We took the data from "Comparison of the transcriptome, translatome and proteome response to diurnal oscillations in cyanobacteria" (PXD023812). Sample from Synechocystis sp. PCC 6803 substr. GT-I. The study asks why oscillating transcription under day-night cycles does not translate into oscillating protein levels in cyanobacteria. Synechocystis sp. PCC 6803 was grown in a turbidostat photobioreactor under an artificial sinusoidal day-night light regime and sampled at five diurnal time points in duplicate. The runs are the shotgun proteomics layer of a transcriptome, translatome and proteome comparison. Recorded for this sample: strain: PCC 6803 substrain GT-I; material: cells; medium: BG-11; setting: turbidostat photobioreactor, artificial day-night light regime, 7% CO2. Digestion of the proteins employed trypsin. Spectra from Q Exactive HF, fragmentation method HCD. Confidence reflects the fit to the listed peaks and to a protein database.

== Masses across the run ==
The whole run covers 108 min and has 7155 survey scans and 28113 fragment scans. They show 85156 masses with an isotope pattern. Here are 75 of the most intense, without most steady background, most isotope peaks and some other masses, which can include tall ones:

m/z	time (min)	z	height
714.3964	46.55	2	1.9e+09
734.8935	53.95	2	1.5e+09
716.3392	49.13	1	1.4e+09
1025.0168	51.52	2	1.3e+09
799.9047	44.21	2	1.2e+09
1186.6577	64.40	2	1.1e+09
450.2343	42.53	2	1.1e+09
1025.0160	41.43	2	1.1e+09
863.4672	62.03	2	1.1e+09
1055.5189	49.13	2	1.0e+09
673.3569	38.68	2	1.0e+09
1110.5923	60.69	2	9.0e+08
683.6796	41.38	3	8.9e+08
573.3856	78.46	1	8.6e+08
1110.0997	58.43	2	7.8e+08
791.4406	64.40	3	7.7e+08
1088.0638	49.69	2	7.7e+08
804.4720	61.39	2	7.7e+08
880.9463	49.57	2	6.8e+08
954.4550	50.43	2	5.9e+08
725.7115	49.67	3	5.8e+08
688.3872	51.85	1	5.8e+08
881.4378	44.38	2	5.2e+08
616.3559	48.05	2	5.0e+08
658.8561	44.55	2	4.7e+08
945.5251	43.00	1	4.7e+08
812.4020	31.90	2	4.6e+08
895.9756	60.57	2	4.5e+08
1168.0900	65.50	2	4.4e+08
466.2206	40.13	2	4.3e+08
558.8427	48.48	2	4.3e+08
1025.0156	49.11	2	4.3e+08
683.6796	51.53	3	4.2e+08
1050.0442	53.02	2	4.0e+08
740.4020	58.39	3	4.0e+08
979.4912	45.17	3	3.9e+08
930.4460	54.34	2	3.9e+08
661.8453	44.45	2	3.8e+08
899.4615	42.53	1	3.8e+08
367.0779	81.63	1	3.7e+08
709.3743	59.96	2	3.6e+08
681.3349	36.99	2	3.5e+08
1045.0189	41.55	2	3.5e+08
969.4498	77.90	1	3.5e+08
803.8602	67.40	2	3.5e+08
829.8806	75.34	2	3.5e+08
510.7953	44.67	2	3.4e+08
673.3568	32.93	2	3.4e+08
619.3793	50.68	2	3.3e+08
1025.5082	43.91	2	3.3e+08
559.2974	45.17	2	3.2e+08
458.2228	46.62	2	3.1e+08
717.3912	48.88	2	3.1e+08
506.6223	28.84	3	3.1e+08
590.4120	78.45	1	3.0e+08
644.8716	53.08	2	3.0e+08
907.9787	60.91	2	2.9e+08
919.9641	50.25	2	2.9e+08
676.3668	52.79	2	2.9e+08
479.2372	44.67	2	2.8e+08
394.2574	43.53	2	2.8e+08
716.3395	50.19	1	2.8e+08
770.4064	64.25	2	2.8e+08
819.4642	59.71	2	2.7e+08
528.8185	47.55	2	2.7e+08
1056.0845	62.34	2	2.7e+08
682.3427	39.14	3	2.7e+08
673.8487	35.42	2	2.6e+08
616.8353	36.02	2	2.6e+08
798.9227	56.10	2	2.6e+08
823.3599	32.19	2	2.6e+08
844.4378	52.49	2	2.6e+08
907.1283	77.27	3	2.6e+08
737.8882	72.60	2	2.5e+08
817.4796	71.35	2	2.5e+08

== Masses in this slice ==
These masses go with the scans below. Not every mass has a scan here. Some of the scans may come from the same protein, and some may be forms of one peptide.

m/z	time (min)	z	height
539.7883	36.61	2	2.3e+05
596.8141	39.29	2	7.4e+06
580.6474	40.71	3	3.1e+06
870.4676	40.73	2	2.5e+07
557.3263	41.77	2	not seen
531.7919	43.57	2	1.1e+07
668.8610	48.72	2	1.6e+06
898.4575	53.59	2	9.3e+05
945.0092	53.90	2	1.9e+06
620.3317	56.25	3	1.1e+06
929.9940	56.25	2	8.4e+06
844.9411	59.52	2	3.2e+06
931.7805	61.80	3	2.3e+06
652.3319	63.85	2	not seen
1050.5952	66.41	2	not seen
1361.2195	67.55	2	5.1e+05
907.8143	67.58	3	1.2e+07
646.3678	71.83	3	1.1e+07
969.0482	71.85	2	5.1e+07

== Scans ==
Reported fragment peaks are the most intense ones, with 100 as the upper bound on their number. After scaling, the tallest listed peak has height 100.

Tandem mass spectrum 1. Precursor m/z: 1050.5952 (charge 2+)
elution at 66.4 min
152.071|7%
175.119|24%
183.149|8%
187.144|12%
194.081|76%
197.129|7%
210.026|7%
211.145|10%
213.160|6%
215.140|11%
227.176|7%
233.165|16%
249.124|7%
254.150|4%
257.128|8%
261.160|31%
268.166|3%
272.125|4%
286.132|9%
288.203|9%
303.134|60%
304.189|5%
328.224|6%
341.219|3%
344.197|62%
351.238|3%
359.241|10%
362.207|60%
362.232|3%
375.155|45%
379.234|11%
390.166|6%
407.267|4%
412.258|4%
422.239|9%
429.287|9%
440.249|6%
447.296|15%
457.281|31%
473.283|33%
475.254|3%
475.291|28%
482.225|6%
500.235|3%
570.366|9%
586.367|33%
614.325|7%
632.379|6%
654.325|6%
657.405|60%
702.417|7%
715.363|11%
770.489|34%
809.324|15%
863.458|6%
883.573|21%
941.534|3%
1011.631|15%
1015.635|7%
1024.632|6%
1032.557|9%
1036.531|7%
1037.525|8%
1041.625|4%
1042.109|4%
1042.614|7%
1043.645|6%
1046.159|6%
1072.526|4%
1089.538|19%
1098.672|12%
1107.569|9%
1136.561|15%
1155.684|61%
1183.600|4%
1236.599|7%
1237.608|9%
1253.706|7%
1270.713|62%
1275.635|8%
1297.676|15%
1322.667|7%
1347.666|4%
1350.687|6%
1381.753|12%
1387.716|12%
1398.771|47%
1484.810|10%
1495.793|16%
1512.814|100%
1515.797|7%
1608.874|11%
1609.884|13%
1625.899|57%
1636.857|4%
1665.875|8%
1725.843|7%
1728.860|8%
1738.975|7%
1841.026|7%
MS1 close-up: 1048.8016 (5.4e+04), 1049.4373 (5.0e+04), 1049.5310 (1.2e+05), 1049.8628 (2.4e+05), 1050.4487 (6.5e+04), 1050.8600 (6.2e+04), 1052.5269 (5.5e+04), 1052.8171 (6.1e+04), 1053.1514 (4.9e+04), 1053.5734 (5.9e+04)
Fragment annotation: 175.119 y1+, 187.144 TI-CO internal, 197.129 TI-H2O internal, 215.140 TI internal, 227.176 IL internal, 233.165 a2+, 249.124 FT internal, 261.160 b2+, 288.203 y2+, 328.224 TIL internal, 341.219 ILN internal, 344.197 b3-H2O+, 359.241 y3+, 362.207 b3+, 412.258 LALN internal, 447.296 a4+, 457.281 b4-H2O+, 473.283 y4+, 475.291 b4+, 570.366 b5-H2O+, 586.367 y5+, 657.405 y6+, 702.417 b6+, 770.489 y7+, 883.573 y8+, 1011.631 y9+, 1072.526 b10-NH3+, 1098.672 y10+, 1155.684 y11+, 1270.713 y12+, 1381.753 y13-NH3+, 1398.771 y13+, 1495.793 y14-NH3+, 1512.814 y14+, 1608.874 y15-NH3+, 1609.884 b15-H2O+, 1625.899 y15+, 1738.975 y16+
Putative peptide: IFTILNQDGSQLLALNALR
Confidence in the match: 99%
Source protein: Sll0804 protein (sll0804, P74064)

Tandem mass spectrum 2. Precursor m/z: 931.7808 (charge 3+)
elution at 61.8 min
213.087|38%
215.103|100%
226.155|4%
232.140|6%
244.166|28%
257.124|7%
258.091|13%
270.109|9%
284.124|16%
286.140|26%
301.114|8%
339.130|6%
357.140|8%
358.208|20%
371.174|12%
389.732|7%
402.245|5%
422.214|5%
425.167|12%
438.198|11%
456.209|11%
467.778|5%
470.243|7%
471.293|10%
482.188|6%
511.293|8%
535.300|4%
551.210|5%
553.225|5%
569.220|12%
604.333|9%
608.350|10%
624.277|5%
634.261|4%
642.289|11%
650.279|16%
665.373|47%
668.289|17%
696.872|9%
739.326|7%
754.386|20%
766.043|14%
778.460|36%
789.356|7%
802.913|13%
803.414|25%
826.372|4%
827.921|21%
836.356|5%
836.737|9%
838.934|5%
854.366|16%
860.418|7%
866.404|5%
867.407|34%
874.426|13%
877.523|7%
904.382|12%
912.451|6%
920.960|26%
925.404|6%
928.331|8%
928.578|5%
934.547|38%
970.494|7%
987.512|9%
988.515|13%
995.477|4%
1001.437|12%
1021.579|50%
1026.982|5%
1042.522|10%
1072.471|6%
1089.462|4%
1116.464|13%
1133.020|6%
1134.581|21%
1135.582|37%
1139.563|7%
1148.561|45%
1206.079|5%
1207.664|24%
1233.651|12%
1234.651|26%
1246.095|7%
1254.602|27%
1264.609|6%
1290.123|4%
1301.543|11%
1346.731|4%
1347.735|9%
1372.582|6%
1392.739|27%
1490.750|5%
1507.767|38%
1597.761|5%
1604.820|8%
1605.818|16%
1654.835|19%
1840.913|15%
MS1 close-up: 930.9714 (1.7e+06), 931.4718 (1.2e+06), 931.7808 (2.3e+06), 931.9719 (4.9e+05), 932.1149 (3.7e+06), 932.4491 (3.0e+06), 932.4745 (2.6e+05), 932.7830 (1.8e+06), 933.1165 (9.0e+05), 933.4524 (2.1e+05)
Fragment annotation: 213.087 PD internal, 215.103 b2+, 226.155 y2-H2O+, 244.166 y2+, 270.109 PDG internal, 284.124 APD internal, 286.140 b3+, 301.114 N(deam)GQ internal, 357.140 PDGS internal, 358.208 y3+, 389.732 y7++, 422.214 GHLN internal, 425.167 PDPD internal, 456.209 PDGSV internal, 467.778 y9++, 471.293 y4+, 482.188 PDPDG internal, 511.293 y10++, 569.220 PDPDGS internal, 604.333 y11++, 608.350 y5+, 642.289 PDGSVW internal, 665.373 y6+, 696.872 y13++, 754.386 y14++, 778.460 y7+, 827.921 y15++, 836.737 y23+++, 860.418 y24+++, 877.523 y8+, 912.451 y16-NH3++, 920.960 y16++, 934.547 y9+, 970.494 y17++, 1021.579 y10+, 1042.522 y19++, 1139.563 y21-H2O++, 1148.561 y21++, 1206.079 y22++, 1207.664 y11+, 1246.095 y23-NH3++, 1254.602 y23++, 1290.123 y24++, 1392.739 y13+, 1490.750 y14-NH3+, 1507.767 y14+, 1654.835 y15+, 1840.913 y16+
Putative peptide: DVAPDPDGSVWFN(deam)GQWSGVIGHLNPK
Confidence in the match: 99%
Source protein: Virginiamycin B lyase (sll0173, Q55557)

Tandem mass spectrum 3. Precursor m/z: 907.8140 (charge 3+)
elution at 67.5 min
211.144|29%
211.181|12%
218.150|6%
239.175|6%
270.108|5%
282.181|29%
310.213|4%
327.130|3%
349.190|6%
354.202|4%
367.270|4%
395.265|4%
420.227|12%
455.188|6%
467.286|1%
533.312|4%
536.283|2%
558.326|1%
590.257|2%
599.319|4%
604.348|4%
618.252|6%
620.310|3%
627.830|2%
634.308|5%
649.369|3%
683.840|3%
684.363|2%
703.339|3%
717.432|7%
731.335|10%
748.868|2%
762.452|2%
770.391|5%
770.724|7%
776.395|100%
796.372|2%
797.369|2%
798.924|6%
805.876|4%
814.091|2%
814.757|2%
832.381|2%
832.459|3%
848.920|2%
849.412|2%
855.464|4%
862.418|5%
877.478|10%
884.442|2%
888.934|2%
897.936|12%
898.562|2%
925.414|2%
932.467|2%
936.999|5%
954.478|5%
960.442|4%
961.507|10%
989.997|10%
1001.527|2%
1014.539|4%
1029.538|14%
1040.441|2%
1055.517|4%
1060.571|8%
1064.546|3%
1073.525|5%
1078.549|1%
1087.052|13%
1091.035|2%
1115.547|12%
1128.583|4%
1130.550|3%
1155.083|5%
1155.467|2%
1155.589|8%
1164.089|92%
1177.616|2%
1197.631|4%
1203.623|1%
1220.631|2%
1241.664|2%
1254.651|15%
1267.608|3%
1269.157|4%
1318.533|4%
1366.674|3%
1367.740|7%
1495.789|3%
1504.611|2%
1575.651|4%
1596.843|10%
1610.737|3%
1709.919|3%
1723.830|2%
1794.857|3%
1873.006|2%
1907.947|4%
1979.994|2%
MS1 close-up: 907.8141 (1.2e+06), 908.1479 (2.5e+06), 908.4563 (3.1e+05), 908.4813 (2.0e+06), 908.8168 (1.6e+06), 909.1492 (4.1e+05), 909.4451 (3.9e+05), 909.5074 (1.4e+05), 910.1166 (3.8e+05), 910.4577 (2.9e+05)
Fragment annotation: 211.144 IP internal, 218.150 y2+, 270.108 PGN(deam) internal, 282.181 b3+, 327.130 PGN(deam)G internal, 349.190 y3+, 367.270 a4+, 395.265 b4+, 420.227 y4+, 455.188 PGN(deam)GQ internal, 533.312 y5+, 599.319 y11++, 604.348 y6+, 618.252 PGN(deam)GQY internal, 627.830 y12++, 717.432 y7+, 798.924 y15++, 814.091 y23+++, 832.459 y8+, 855.464 y16++, 936.999 y17++, 961.507 y9+, 1029.538 y19++, 1060.571 y10+, 1087.052 y20++, 1155.083 y22-H2O++, 1155.589 y22-H2O++ M+1, 1164.089 y22++, 1197.631 y11+, 1220.631 y23++, 1254.651 y12+, 1269.157 y24++, 1367.740 y13+, 1495.789 y14+, 1596.843 y15+, 1709.919 y16+
Putative peptide: AIPIPGN(deam)GQYITQLGHVEDLAIAMAK
Confidence in the match: 99%
Source protein: UDP-glucose 4-epimerase (slr1540, P73424)

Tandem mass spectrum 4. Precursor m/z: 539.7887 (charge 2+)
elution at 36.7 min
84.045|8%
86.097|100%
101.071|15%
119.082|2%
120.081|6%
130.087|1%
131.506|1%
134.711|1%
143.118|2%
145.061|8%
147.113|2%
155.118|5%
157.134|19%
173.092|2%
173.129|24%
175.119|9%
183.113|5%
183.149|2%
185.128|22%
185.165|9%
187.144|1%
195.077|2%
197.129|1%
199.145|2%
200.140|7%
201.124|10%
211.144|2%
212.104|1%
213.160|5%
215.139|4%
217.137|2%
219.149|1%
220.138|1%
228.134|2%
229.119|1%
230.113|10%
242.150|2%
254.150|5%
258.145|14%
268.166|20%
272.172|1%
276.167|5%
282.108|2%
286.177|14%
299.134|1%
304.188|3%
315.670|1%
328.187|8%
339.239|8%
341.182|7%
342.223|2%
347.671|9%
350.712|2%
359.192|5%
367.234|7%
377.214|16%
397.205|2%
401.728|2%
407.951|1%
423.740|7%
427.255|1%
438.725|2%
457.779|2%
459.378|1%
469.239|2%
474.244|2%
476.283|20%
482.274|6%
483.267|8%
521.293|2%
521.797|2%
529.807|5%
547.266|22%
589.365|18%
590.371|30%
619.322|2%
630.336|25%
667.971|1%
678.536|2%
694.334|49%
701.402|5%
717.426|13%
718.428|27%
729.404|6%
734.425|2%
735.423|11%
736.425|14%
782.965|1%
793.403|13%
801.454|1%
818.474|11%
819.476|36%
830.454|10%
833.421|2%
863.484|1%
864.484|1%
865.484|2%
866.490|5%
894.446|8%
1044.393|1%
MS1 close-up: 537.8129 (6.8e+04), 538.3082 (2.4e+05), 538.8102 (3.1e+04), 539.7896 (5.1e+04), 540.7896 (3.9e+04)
Fragment annotation: 86.097 imm. L/I, 120.081 imm. F, 157.134 a2+, 175.119 y1+, 185.128 b2+, 268.166 b3-H2O+, 272.172 y2+, 286.177 b3+, 315.670 y6-CH4SO++, 347.671 y6++, 367.234 b4-H2O+, 397.205 y7++, 438.725 y8-H2O++, 474.244 y9-H2O++, 483.267 y5-CH4SO+, 547.266 y5+, 630.336 y6-CH4SO+, 694.334 y6+, 729.404 y7-CH4SO+, 793.403 y7+, 830.454 y8-CH4SO+, 894.446 y8+
Putative peptide: LATVFGM(ox)APR
Confidence in the match: 99%
Source protein: HrEpiB (sll0576, P74729)

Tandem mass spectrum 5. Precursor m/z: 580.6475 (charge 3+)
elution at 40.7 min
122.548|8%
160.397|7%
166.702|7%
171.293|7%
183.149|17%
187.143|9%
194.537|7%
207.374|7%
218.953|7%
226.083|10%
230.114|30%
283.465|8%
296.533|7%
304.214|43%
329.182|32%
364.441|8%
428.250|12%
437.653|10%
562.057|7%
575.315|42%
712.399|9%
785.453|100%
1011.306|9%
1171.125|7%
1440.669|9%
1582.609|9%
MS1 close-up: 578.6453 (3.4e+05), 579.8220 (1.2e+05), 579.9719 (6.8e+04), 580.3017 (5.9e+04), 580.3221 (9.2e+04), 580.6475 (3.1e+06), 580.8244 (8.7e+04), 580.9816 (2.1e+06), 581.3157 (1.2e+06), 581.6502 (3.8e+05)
Fragment annotation: 230.114 b2+, 329.182 b3+, 428.250 b4+, 575.315 y5+, 712.399 b7+, 785.453 y7+
Putative peptide: TQVVVGQNEPIESALR
Confidence in the match: 90%
Source protein: Small ribosomal subunit protein bS21 (rpsU, P48949)

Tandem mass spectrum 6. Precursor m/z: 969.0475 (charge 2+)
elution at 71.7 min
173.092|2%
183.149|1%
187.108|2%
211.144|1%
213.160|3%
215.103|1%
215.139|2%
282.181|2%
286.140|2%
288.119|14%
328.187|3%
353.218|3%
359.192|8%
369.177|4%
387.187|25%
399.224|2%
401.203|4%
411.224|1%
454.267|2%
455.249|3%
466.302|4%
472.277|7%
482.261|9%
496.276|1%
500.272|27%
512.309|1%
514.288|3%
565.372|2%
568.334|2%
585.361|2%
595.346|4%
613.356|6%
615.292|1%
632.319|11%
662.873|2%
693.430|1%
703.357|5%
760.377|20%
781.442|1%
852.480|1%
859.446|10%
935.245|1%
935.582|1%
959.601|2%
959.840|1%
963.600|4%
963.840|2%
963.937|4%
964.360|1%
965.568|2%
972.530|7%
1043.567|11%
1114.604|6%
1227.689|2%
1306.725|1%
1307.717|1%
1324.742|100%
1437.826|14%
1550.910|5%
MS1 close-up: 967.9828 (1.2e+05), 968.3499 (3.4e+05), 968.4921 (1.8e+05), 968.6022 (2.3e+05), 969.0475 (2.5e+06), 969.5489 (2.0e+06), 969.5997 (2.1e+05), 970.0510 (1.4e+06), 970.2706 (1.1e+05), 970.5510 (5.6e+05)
Fragment annotation: 173.092 b2+, 183.149 IP-CO internal, 187.108 DV-CO internal, 211.144 IP internal, 213.160 VI internal, 215.103 DV internal, 282.181 PLA internal, 286.140 ADV internal, 288.119 b3+, 328.187 DVI internal, 353.218 PLAA internal, 359.192 a4+, 369.177 b4-H2O+, 387.187 b4+, 399.224 ADVI internal, 466.302 PLAAL internal, 472.277 a5+, 482.261 b5-H2O+, 500.272 b5+, 565.372 PLAALV internal, 585.361 a6+, 595.346 b6-H2O+, 613.356 b6+, 615.292 y5-NH3+, 632.319 y5+, 662.873 y13++, 703.357 y6+, 760.377 y7+, 859.446 y8+, 965.568 b10+, 972.530 y9+, 1043.567 y10+, 1114.604 y11+, 1227.689 y12+, 1306.725 y13-H2O+, 1307.717 y13-NH3+, 1324.742 y13+, 1437.826 y14+, 1550.910 y15+
Putative peptide: TADVIIPLAALVGAPLC(cam)SR
Confidence in the match: 99%
Source protein: HrEpiB (sll0576, P74729)

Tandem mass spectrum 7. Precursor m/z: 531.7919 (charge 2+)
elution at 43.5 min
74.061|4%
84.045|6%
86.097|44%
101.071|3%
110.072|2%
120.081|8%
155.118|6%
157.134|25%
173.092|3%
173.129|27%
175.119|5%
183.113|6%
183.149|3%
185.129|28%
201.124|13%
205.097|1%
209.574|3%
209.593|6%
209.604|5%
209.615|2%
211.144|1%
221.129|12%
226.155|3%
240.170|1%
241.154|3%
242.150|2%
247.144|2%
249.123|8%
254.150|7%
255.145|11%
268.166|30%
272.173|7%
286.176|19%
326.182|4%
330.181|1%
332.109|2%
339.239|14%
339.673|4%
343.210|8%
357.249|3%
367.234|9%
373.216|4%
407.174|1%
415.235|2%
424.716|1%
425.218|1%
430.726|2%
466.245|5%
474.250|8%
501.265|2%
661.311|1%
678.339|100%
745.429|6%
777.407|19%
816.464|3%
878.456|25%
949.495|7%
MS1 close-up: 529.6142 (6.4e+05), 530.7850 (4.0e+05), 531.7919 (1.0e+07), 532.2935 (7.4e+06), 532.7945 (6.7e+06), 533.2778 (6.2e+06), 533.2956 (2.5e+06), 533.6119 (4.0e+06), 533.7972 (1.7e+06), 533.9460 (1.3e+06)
Compared with scan 4, the neutral mass is about 15.99 Da lighter. Shared peaks include scan 4's b2+, b3+, y1+ and y2+. Moved by the same mass, divided by the ion's charge: scan 4's y6+ to 678.339, y6++ to 339.673, y7+ to 777.407, y8+ to 878.456.
Fragment annotation: 74.061 imm. T, 86.097 imm. L/I, 120.081 imm. F, 157.134 a2+, 173.092 AT internal, 173.129 TV-CO internal, 175.119 y1+, 183.113 TV-H2O internal, 185.129 b2+, 201.124 TV internal, 205.097 FG internal, 247.144 VF internal, 255.145 y2-NH3+, 268.166 b3-H2O+, 272.173 y2+, 286.176 b3+, 326.182 y3-NH3+, 339.673 y6++, 343.210 y3+, 367.234 b4-H2O+, 407.174 FGMA internal, 430.726 y8-H2O++, 466.245 y9-H2O++, 474.250 y4+, 661.311 y6-NH3+, 678.339 y6+, 777.407 y7+, 878.456 y8+, 949.495 y9+
Putative peptide: LATVFGMAPR
Confidence in the match: 99%
Source protein: HrEpiB (sll0576, P74729)

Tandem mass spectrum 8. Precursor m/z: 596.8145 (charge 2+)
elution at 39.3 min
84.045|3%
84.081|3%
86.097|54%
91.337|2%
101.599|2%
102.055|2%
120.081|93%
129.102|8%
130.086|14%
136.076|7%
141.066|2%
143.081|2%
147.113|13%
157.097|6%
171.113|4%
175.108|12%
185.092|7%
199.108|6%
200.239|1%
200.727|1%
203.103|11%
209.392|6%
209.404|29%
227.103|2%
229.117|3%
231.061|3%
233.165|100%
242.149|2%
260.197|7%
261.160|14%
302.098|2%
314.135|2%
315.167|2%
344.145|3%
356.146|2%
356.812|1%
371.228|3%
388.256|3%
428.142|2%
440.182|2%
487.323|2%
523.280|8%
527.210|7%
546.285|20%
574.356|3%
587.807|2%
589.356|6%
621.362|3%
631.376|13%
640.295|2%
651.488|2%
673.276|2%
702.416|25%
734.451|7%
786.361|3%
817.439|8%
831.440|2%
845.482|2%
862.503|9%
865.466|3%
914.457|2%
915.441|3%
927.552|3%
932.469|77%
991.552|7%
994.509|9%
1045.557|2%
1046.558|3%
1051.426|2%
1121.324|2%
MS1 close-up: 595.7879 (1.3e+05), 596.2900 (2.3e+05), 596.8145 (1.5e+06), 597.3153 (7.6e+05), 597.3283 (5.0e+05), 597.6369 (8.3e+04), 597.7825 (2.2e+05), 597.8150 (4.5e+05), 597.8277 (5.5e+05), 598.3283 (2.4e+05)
Fragment annotation: -
Putative peptide: not identified

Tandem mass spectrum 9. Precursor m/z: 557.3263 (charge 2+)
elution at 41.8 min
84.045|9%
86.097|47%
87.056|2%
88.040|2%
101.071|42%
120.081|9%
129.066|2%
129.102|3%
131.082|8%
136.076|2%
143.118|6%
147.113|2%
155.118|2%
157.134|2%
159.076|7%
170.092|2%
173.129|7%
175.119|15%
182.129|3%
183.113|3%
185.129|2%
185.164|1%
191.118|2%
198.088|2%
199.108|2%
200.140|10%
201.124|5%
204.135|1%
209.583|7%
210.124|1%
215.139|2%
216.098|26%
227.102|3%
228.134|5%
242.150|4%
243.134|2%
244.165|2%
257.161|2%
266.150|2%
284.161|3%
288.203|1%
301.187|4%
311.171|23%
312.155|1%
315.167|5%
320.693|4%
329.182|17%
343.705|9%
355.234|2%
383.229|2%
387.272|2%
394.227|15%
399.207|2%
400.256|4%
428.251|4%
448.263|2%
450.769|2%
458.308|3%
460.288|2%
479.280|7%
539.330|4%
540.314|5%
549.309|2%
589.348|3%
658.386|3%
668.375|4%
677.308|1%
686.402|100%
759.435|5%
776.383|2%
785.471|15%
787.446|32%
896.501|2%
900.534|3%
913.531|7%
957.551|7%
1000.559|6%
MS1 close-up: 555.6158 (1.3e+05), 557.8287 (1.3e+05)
Fragment annotation: 84.045 imm. Q-NH3, 86.097 imm. L/I, 101.071 imm. Q, 173.129 a2+, 175.119 y1+, 183.113 b2-H2O+, 198.088 SQ-H2O internal, 200.140 QV-CO internal, 201.124 b2+, 216.098 SQ internal, 228.134 QV internal, 288.203 y2+, 301.187 a3+, 311.171 b3-H2O+, 312.155 b3-NH3+, 315.167 SQV internal, 329.182 b3+, 343.705 y6++, 387.272 y3+, 399.207 VPMA internal, 400.256 a4+, 428.251 b4+, 458.308 y4+, 589.348 y5+, 686.402 y6+, 785.471 y7+, 896.501 y8-NH3+, 913.531 y8+, 1000.559 y9+
Putative peptide: ISQVPMAVLR
Confidence in the match: 99%
Source protein: Photosystem II assembly factor Ycf39 (ycf39, P74429)

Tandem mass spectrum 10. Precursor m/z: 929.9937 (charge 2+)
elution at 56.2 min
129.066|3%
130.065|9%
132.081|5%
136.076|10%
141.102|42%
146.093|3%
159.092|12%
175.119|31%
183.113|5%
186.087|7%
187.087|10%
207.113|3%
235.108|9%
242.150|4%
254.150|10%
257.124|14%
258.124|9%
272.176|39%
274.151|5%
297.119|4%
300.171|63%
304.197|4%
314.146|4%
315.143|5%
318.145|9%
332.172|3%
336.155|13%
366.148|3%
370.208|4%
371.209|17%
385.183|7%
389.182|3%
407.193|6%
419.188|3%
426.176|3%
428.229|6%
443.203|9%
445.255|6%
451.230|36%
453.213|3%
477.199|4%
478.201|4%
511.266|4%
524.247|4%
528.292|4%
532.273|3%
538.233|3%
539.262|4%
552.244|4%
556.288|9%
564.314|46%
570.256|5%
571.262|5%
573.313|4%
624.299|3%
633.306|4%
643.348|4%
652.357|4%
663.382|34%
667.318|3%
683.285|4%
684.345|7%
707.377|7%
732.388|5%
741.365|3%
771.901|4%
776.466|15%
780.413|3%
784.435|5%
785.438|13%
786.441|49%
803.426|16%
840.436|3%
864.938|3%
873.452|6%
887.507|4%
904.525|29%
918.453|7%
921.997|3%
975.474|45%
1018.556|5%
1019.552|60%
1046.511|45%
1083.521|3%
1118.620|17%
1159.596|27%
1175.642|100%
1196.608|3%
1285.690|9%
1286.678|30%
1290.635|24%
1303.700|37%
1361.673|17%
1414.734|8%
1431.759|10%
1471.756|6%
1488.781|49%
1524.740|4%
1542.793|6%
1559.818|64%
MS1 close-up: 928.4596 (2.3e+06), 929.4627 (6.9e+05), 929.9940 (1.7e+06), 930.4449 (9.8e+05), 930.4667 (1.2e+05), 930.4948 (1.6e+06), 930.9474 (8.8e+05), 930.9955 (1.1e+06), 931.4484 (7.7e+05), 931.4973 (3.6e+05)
Fragment annotation: 129.066 AG internal, 159.092 imm. W, 175.119 y1+, 186.087 GQ internal, 242.150 QI internal, 257.124 QQ internal, 258.124 WA internal, 272.176 a2+, 300.171 b2+, 314.146 GQQ internal, 315.143 WAG internal, 371.209 b3+, 385.183 AGQQ internal, 428.229 b4+, 443.203 WAGQ internal, 451.230 y3+, 528.292 a5+, 539.262 b5-NH3+, 556.288 b5+, 564.314 y4+, 643.348 y11-H2O++, 652.357 y11++, 663.382 y5+, 667.318 b6-NH3+, 684.345 b6+, 707.377 y12-H2O++, 741.365 b7+, 771.901 y14-NH3++, 776.466 y6+, 780.413 y14++, 840.436 b8+, 864.938 y15-NH3++, 873.452 y15++, 887.507 y7-NH3+, 904.525 y7+, 1019.552 y8+, 1083.521 b10+, 1118.620 y9+, 1175.642 y10+, 1196.608 b11+, 1285.690 y11-H2O+, 1286.678 y11-NH3+, 1303.700 y11+, 1414.734 y12-NH3+, 1431.759 y12+, 1471.756 y13-NH3+, 1488.781 y13+, 1542.793 y14-NH3+, 1559.818 y14+
Putative peptide: IWAGQQGVDQIVLFER
Confidence in the match: 99%
Source protein: Virginiamycin B lyase (sll0173, Q55557)
Apparently also in the isolation window: YATYAMLAGDASILDER, charge 2, m/z 930.44; its peaks: 235.108 b2+, 336.155 b3+, 419.188 y3+, 532.273 y4+, 570.256 b5+, 732.388 y6+, 803.426 y7+, 918.453 y8+, 975.474 y9+, 1046.511 y10+, 1159.596 y11+, 1290.635 y12+, 1361.673 y13+, 1524.740 y14+

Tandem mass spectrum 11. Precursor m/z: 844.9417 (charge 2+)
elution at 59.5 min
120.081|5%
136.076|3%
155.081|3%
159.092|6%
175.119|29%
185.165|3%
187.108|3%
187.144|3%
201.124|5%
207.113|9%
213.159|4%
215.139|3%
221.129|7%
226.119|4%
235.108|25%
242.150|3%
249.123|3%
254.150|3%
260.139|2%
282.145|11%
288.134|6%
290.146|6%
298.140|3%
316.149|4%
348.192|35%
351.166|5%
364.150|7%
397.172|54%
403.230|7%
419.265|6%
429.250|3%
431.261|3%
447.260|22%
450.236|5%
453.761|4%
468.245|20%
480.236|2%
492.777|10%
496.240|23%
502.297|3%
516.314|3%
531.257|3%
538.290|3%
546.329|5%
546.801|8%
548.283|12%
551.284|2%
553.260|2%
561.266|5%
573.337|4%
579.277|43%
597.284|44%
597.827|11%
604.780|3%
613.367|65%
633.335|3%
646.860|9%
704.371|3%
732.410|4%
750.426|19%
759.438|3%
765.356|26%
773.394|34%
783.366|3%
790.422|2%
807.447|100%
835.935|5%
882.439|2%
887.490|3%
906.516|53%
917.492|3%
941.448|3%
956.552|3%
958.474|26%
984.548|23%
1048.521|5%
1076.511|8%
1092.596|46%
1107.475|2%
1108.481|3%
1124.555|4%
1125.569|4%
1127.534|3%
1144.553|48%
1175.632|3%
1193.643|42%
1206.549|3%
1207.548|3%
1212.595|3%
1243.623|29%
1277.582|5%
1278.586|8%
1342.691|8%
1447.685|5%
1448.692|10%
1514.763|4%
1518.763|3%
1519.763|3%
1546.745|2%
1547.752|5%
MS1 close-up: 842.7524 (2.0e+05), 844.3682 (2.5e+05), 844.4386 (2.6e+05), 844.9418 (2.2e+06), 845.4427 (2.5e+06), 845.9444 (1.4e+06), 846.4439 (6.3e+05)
Fragment annotation: 159.092 imm. W, 175.119 y1+, 201.124 VT internal, 254.150 a3+, 260.139 TW-CO internal, 282.145 b3+, 288.134 TW internal, 290.146 y2+, 298.140 DVT-H2O internal, 316.149 DVT internal, 397.172 b4+, 403.230 y3+, 453.761 y8++, 468.245 a5+, 480.236 WVGH internal, 496.240 b5+, 516.314 y4+, 538.290 y9-NH3++, 546.801 y9++, 579.277 b6-H2O+, 597.284 b6+, 613.367 y5+, 646.860 y11++, 704.371 y12++, 732.410 y6-H2O+, 750.426 y6+, 765.356 b7-H2O+, 783.366 b7+, 790.422 y7-NH3+, 807.447 y7+, 835.935 prec-H2O++, 882.439 b8+, 906.516 y8+, 1048.521 a10+, 1076.511 b10+, 1092.596 y9+, 1175.632 y10-H2O+, 1193.643 y10+, 1514.763 b14+
Putative peptide: (pyro)-QGLDVTWVGHPLLDR
Confidence in the match: 99%
Source protein: Lipid-A-disaccharide synthase (lpxB, Q57310)

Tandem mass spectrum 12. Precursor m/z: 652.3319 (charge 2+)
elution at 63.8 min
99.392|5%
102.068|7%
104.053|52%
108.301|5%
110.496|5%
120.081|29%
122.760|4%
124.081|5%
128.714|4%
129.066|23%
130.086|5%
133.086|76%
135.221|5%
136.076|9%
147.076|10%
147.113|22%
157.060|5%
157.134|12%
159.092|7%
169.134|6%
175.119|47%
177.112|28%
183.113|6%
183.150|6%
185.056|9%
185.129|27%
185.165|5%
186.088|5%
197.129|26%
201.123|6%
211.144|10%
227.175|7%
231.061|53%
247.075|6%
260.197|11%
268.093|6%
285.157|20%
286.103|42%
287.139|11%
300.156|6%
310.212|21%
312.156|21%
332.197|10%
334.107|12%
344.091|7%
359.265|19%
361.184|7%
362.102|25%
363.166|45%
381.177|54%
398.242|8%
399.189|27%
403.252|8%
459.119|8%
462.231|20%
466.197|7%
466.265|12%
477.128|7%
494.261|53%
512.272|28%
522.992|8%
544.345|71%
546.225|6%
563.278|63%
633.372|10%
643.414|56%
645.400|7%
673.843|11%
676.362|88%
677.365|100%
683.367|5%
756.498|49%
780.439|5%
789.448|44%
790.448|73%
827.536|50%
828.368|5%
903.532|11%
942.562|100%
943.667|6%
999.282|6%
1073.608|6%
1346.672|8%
Fragment annotation: 104.053 imm. M, 130.086 y1-NH3+, 147.113 y1+, 231.061 b2+, 260.197 y2+, 285.157 VGQ internal, 300.156 DAL internal, 334.107 a3+, 344.091 b3-H2O+, 359.265 y3+, 362.102 b3+, 398.242 LVGQ internal, 459.119 b4-H2O+, 477.128 b4+, 544.345 y5+, 643.414 y6+, 756.498 y7+, 827.536 y8+, 942.562 y9+, 1073.608 y10+
Putative peptide: DN(deam)MDALVGQVLK
Confidence in the match: 98%
Source protein: Small ribosomal subunit protein bS1B (rps1b, P74142)

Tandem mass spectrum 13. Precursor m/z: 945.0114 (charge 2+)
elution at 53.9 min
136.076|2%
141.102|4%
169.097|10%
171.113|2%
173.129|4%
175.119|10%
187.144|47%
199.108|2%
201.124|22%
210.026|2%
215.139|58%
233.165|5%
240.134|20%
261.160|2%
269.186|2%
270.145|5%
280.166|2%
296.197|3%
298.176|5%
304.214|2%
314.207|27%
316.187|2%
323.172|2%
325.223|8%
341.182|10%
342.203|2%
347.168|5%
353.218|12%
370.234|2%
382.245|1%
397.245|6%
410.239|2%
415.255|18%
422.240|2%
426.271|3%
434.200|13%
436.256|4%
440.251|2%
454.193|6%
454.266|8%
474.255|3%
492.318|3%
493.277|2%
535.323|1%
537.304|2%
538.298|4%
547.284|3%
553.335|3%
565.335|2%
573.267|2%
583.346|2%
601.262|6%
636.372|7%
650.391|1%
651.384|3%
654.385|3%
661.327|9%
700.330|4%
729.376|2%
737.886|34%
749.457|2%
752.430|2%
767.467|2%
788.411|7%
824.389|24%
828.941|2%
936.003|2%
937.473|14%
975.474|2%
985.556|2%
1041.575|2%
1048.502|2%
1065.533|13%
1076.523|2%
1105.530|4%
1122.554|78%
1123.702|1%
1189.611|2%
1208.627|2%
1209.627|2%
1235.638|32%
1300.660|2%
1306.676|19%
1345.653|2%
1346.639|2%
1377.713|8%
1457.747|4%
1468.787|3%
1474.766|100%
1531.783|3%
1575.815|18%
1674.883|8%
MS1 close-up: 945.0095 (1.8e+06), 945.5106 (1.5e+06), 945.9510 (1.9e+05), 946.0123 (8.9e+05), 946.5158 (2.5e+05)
Fragment annotation: 136.076 imm. Y, 141.102 PA-CO internal, 169.097 PA internal, 171.113 IG internal, 173.129 VT-CO internal, 175.119 y1+, 187.144 a2+, 199.108 TP internal, 201.124 VT internal, 215.139 b2+, 240.134 PAA internal, 270.145 TPA internal, 280.166 VTP-H2O internal, 296.197 b3-H2O+, 298.176 VTP internal, 314.207 b3+, 341.182 TPAA internal, 347.168 y3+, 353.218 PAAI internal, 397.245 b4-H2O+, 410.239 PAAIG internal, 415.255 b4+, 434.200 y4+, 538.298 PAAIGQ internal, 547.284 y5+, 565.335 b6-H2O+, 583.346 b6+, 636.372 b7-H2O+, 654.385 b7+, 661.327 y6+, 729.376 y14-NH3++, 737.886 y14++, 749.457 b8-H2O+, 767.467 b8+, 788.411 y15++, 824.389 y7+, 828.941 y16-H2O++, 936.003 prec-H2O++, 937.473 y8+, 1048.502 y9-NH3+, 1065.533 y9+, 1105.530 y10-NH3+, 1122.554 y10+, 1235.638 y11+, 1306.676 y12+, 1377.713 y13+, 1457.747 y14-NH3+, 1474.766 y14+, 1575.815 y15+, 1674.883 y16+
Putative peptide: TIVTPAAIGQIYNISGDR
Confidence in the match: 99%
Source protein: UDP-glucose 4-epimerase (slr1540, P73424)

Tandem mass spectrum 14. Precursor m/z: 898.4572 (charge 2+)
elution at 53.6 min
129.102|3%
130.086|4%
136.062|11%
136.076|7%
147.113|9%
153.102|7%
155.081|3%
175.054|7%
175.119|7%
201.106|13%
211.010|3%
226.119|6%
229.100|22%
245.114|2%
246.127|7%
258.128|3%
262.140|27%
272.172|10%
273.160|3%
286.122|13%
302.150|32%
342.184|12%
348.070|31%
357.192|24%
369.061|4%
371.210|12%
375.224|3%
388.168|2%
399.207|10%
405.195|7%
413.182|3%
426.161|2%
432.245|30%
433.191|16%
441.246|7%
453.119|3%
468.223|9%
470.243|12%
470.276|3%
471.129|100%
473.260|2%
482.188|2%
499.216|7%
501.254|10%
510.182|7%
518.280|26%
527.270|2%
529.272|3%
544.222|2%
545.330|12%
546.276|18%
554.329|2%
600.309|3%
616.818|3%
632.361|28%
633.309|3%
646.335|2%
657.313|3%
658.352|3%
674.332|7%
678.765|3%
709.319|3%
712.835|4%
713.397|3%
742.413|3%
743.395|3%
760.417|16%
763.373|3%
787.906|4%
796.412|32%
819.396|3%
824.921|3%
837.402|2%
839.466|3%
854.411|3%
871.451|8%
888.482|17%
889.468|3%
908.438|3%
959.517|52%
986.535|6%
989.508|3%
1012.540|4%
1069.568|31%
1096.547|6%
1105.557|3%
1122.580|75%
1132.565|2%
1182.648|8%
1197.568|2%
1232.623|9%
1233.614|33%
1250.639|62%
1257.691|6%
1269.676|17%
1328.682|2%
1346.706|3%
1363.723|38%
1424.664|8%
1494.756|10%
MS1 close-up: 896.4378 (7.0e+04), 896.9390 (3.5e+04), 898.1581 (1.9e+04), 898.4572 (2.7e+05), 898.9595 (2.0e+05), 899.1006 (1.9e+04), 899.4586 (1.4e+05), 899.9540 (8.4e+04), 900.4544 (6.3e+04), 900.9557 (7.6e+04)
Fragment annotation: 129.102 y1-H2O+, 130.086 y1-NH3+, 136.076 imm. Y, 147.113 y1+, 155.081 GP internal, 201.106 PM-CO internal, 229.100 PM internal, 245.114 y2-NH3+, 262.140 y2+, 286.122 GPM internal, 302.150 b3+, 342.184 PML internal, 375.224 y3+, 399.207 GPML internal, 405.195 a4+, 432.245 y4+, 433.191 b4+, 470.243 PMLQ internal, 518.280 a5+, 545.330 y5+, 546.276 b5+, 616.818 y11-H2O++, 632.361 y6+, 633.309 PMLQY internal, 646.335 a6+, 657.313 b6-NH3+, 674.332 b6+, 742.413 y7-H2O+, 743.395 y7-NH3+, 760.417 y7+, 787.906 y14-NH3++, 796.412 y14++, 824.921 y15++, 837.402 b7+, 871.451 y8-NH3+, 888.482 y8+, 908.438 b8+, 959.517 y9+, 1105.557 y10-NH3+, 1122.580 y10+, 1232.623 y11-H2O+, 1233.614 y11-NH3+, 1250.639 y11+, 1346.706 y12-NH3+, 1363.723 y12+, 1494.756 y13+
Putative peptide: FGPMLQYAQQSLGIDK
Confidence in the match: 99%
Source protein: tRNA-specific 2-thiouridylase MnmA (mnmA, P73755)

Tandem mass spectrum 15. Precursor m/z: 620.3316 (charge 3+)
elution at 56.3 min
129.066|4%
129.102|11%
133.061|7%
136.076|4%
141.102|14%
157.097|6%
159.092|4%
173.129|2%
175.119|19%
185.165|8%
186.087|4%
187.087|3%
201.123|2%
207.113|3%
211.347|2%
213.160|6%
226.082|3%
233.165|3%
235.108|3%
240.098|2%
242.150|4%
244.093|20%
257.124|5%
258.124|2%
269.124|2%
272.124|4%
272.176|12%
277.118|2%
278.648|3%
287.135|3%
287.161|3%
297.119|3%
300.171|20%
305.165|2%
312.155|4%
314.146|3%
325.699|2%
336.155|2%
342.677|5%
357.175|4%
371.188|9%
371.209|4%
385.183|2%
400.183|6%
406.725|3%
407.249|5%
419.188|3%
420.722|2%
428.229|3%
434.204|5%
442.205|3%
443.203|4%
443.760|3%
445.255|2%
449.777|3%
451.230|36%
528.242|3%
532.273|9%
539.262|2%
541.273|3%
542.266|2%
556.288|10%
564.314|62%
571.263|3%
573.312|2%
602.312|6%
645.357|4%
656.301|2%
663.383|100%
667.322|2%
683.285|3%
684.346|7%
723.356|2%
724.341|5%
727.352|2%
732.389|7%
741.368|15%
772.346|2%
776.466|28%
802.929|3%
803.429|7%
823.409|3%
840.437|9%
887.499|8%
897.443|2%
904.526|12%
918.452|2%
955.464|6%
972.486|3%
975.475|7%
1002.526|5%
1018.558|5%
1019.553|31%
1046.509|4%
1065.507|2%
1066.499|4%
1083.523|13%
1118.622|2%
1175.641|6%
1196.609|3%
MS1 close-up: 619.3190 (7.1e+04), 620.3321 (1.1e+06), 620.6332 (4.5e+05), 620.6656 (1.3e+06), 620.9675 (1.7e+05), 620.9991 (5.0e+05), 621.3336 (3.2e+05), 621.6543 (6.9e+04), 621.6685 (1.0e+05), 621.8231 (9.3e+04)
Same neutral mass as scan 10, at another charge and at about the same time. Recurring here: that scan's y3+, y4+, y5+, y6+, y7+, y8+, y9+ and y10+.
Fragment annotation: 129.066 AG internal, 129.102 GV-CO internal, 157.097 GV internal, 159.092 imm. W, 175.119 y1+, 185.165 IV-CO internal, 186.087 GQ internal, 213.160 IV internal, 242.150 QI internal, 244.093 DQ internal, 257.124 QQ internal, 258.124 WA internal, 272.124 GVD internal, 272.176 a2+, 277.118 FE internal, 287.135 y2-NH3+, 300.171 b2+, 314.146 GQQ internal, 357.175 DQI internal, 371.209 b3+, 385.183 AGQQ internal, 400.183 QGVD internal, 428.229 b4+, 434.204 y3-NH3+, 443.203 WAGQ internal, 443.760 y7-H2O++, 451.230 y3+, 539.262 b5-NH3+, 556.288 b5+, 564.314 y4+, 663.383 y5+, 667.322 b6-NH3+, 684.346 b6+, 723.356 b7-H2O+, 724.341 b7-NH3+, 741.368 b7+, 776.466 y6+, 823.409 b8-NH3+, 840.437 b8+, 887.499 y7-NH3+, 904.526 y7+, 955.464 b9+, 1002.526 y8-NH3+, 1019.553 y8+, 1065.507 b10-H2O+, 1066.499 b10-NH3+, 1083.523 b10+, 1118.622 y9+, 1175.641 y10+, 1196.609 b11+
Putative peptide: IWAGQQGVDQIVLFER
Confidence in the match: 99%
Source protein: Virginiamycin B lyase (sll0173, Q55557)
Apparently also in the isolation window: YATYAMLAGDASILDER, charge 3, m/z 620.63; its peaks: 235.108 b2+, 336.155 b3+, 419.188 y3+, 532.273 y4+, 645.357 y5+, 732.389 y6+, 803.429 y7+, 918.452 y8+, 975.475 y9+, 1046.509 y10+

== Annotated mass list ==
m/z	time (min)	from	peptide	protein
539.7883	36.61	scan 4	LATVFGM(ox)APR	HrEpiB (P74729)
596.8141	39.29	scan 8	unassigned	-
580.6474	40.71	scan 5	TQVVVGQNEPIESALR	rpsU
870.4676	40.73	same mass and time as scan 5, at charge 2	TQVVVGQNEPIESALR	rpsU
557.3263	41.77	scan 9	ISQVPMAVLR	ycf39
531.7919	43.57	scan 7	LATVFGMAPR	HrEpiB (P74729)
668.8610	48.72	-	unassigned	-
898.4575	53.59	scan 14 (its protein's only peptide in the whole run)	FGPMLQYAQQSLGIDK	mnmA (rests on one peptide)
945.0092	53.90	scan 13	TIVTPAAIGQIYNISGDR	UDP-glucose 4-epimerase (P73424)
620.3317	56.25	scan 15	IWAGQQGVDQIVLFER	Virginiamycin B lyase (Q55557)
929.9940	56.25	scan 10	IWAGQQGVDQIVLFER	Virginiamycin B lyase (Q55557)
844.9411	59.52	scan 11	(pyro)-QGLDVTWVGHPLLDR	lpxB
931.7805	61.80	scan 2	DVAPDPDGSVWFN(deam)GQWSGVIGHLNPK	Virginiamycin B lyase (Q55557)
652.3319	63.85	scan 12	DN(deam)MDALVGQVLK	rps1b
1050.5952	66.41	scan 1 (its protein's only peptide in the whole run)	IFTILNQDGSQLLALNALR	Sll0804 protein (P74064) (rests on one peptide)
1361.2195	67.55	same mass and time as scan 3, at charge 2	AIPIPGN(deam)GQYITQLGHVEDLAIAMAK	UDP-glucose 4-epimerase (P73424)
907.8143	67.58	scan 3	AIPIPGN(deam)GQYITQLGHVEDLAIAMAK	UDP-glucose 4-epimerase (P73424)
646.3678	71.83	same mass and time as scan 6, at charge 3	TADVIIPLAALVGAPLC(cam)SR	HrEpiB (P74729)
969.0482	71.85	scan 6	TADVIIPLAALVGAPLC(cam)SR	HrEpiB (P74729)

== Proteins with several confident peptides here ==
- Scans 2, 10 and 15: 2 peptides of Virginiamycin B lyase (sll0173, Q55557). These scans cover residues 67-92 and 335-350 of its 352 residues.
- Scans 3 and 13: 2 peptides of UDP-glucose 4-epimerase (slr1540, P73424). These scans cover residues 168-211 of its 311 residues.
- Scans 4, 6 and 7: 2 peptides of HrEpiB (sll0576, P74729). These scans cover residues 70-88 and 166-175 of its 312 residues.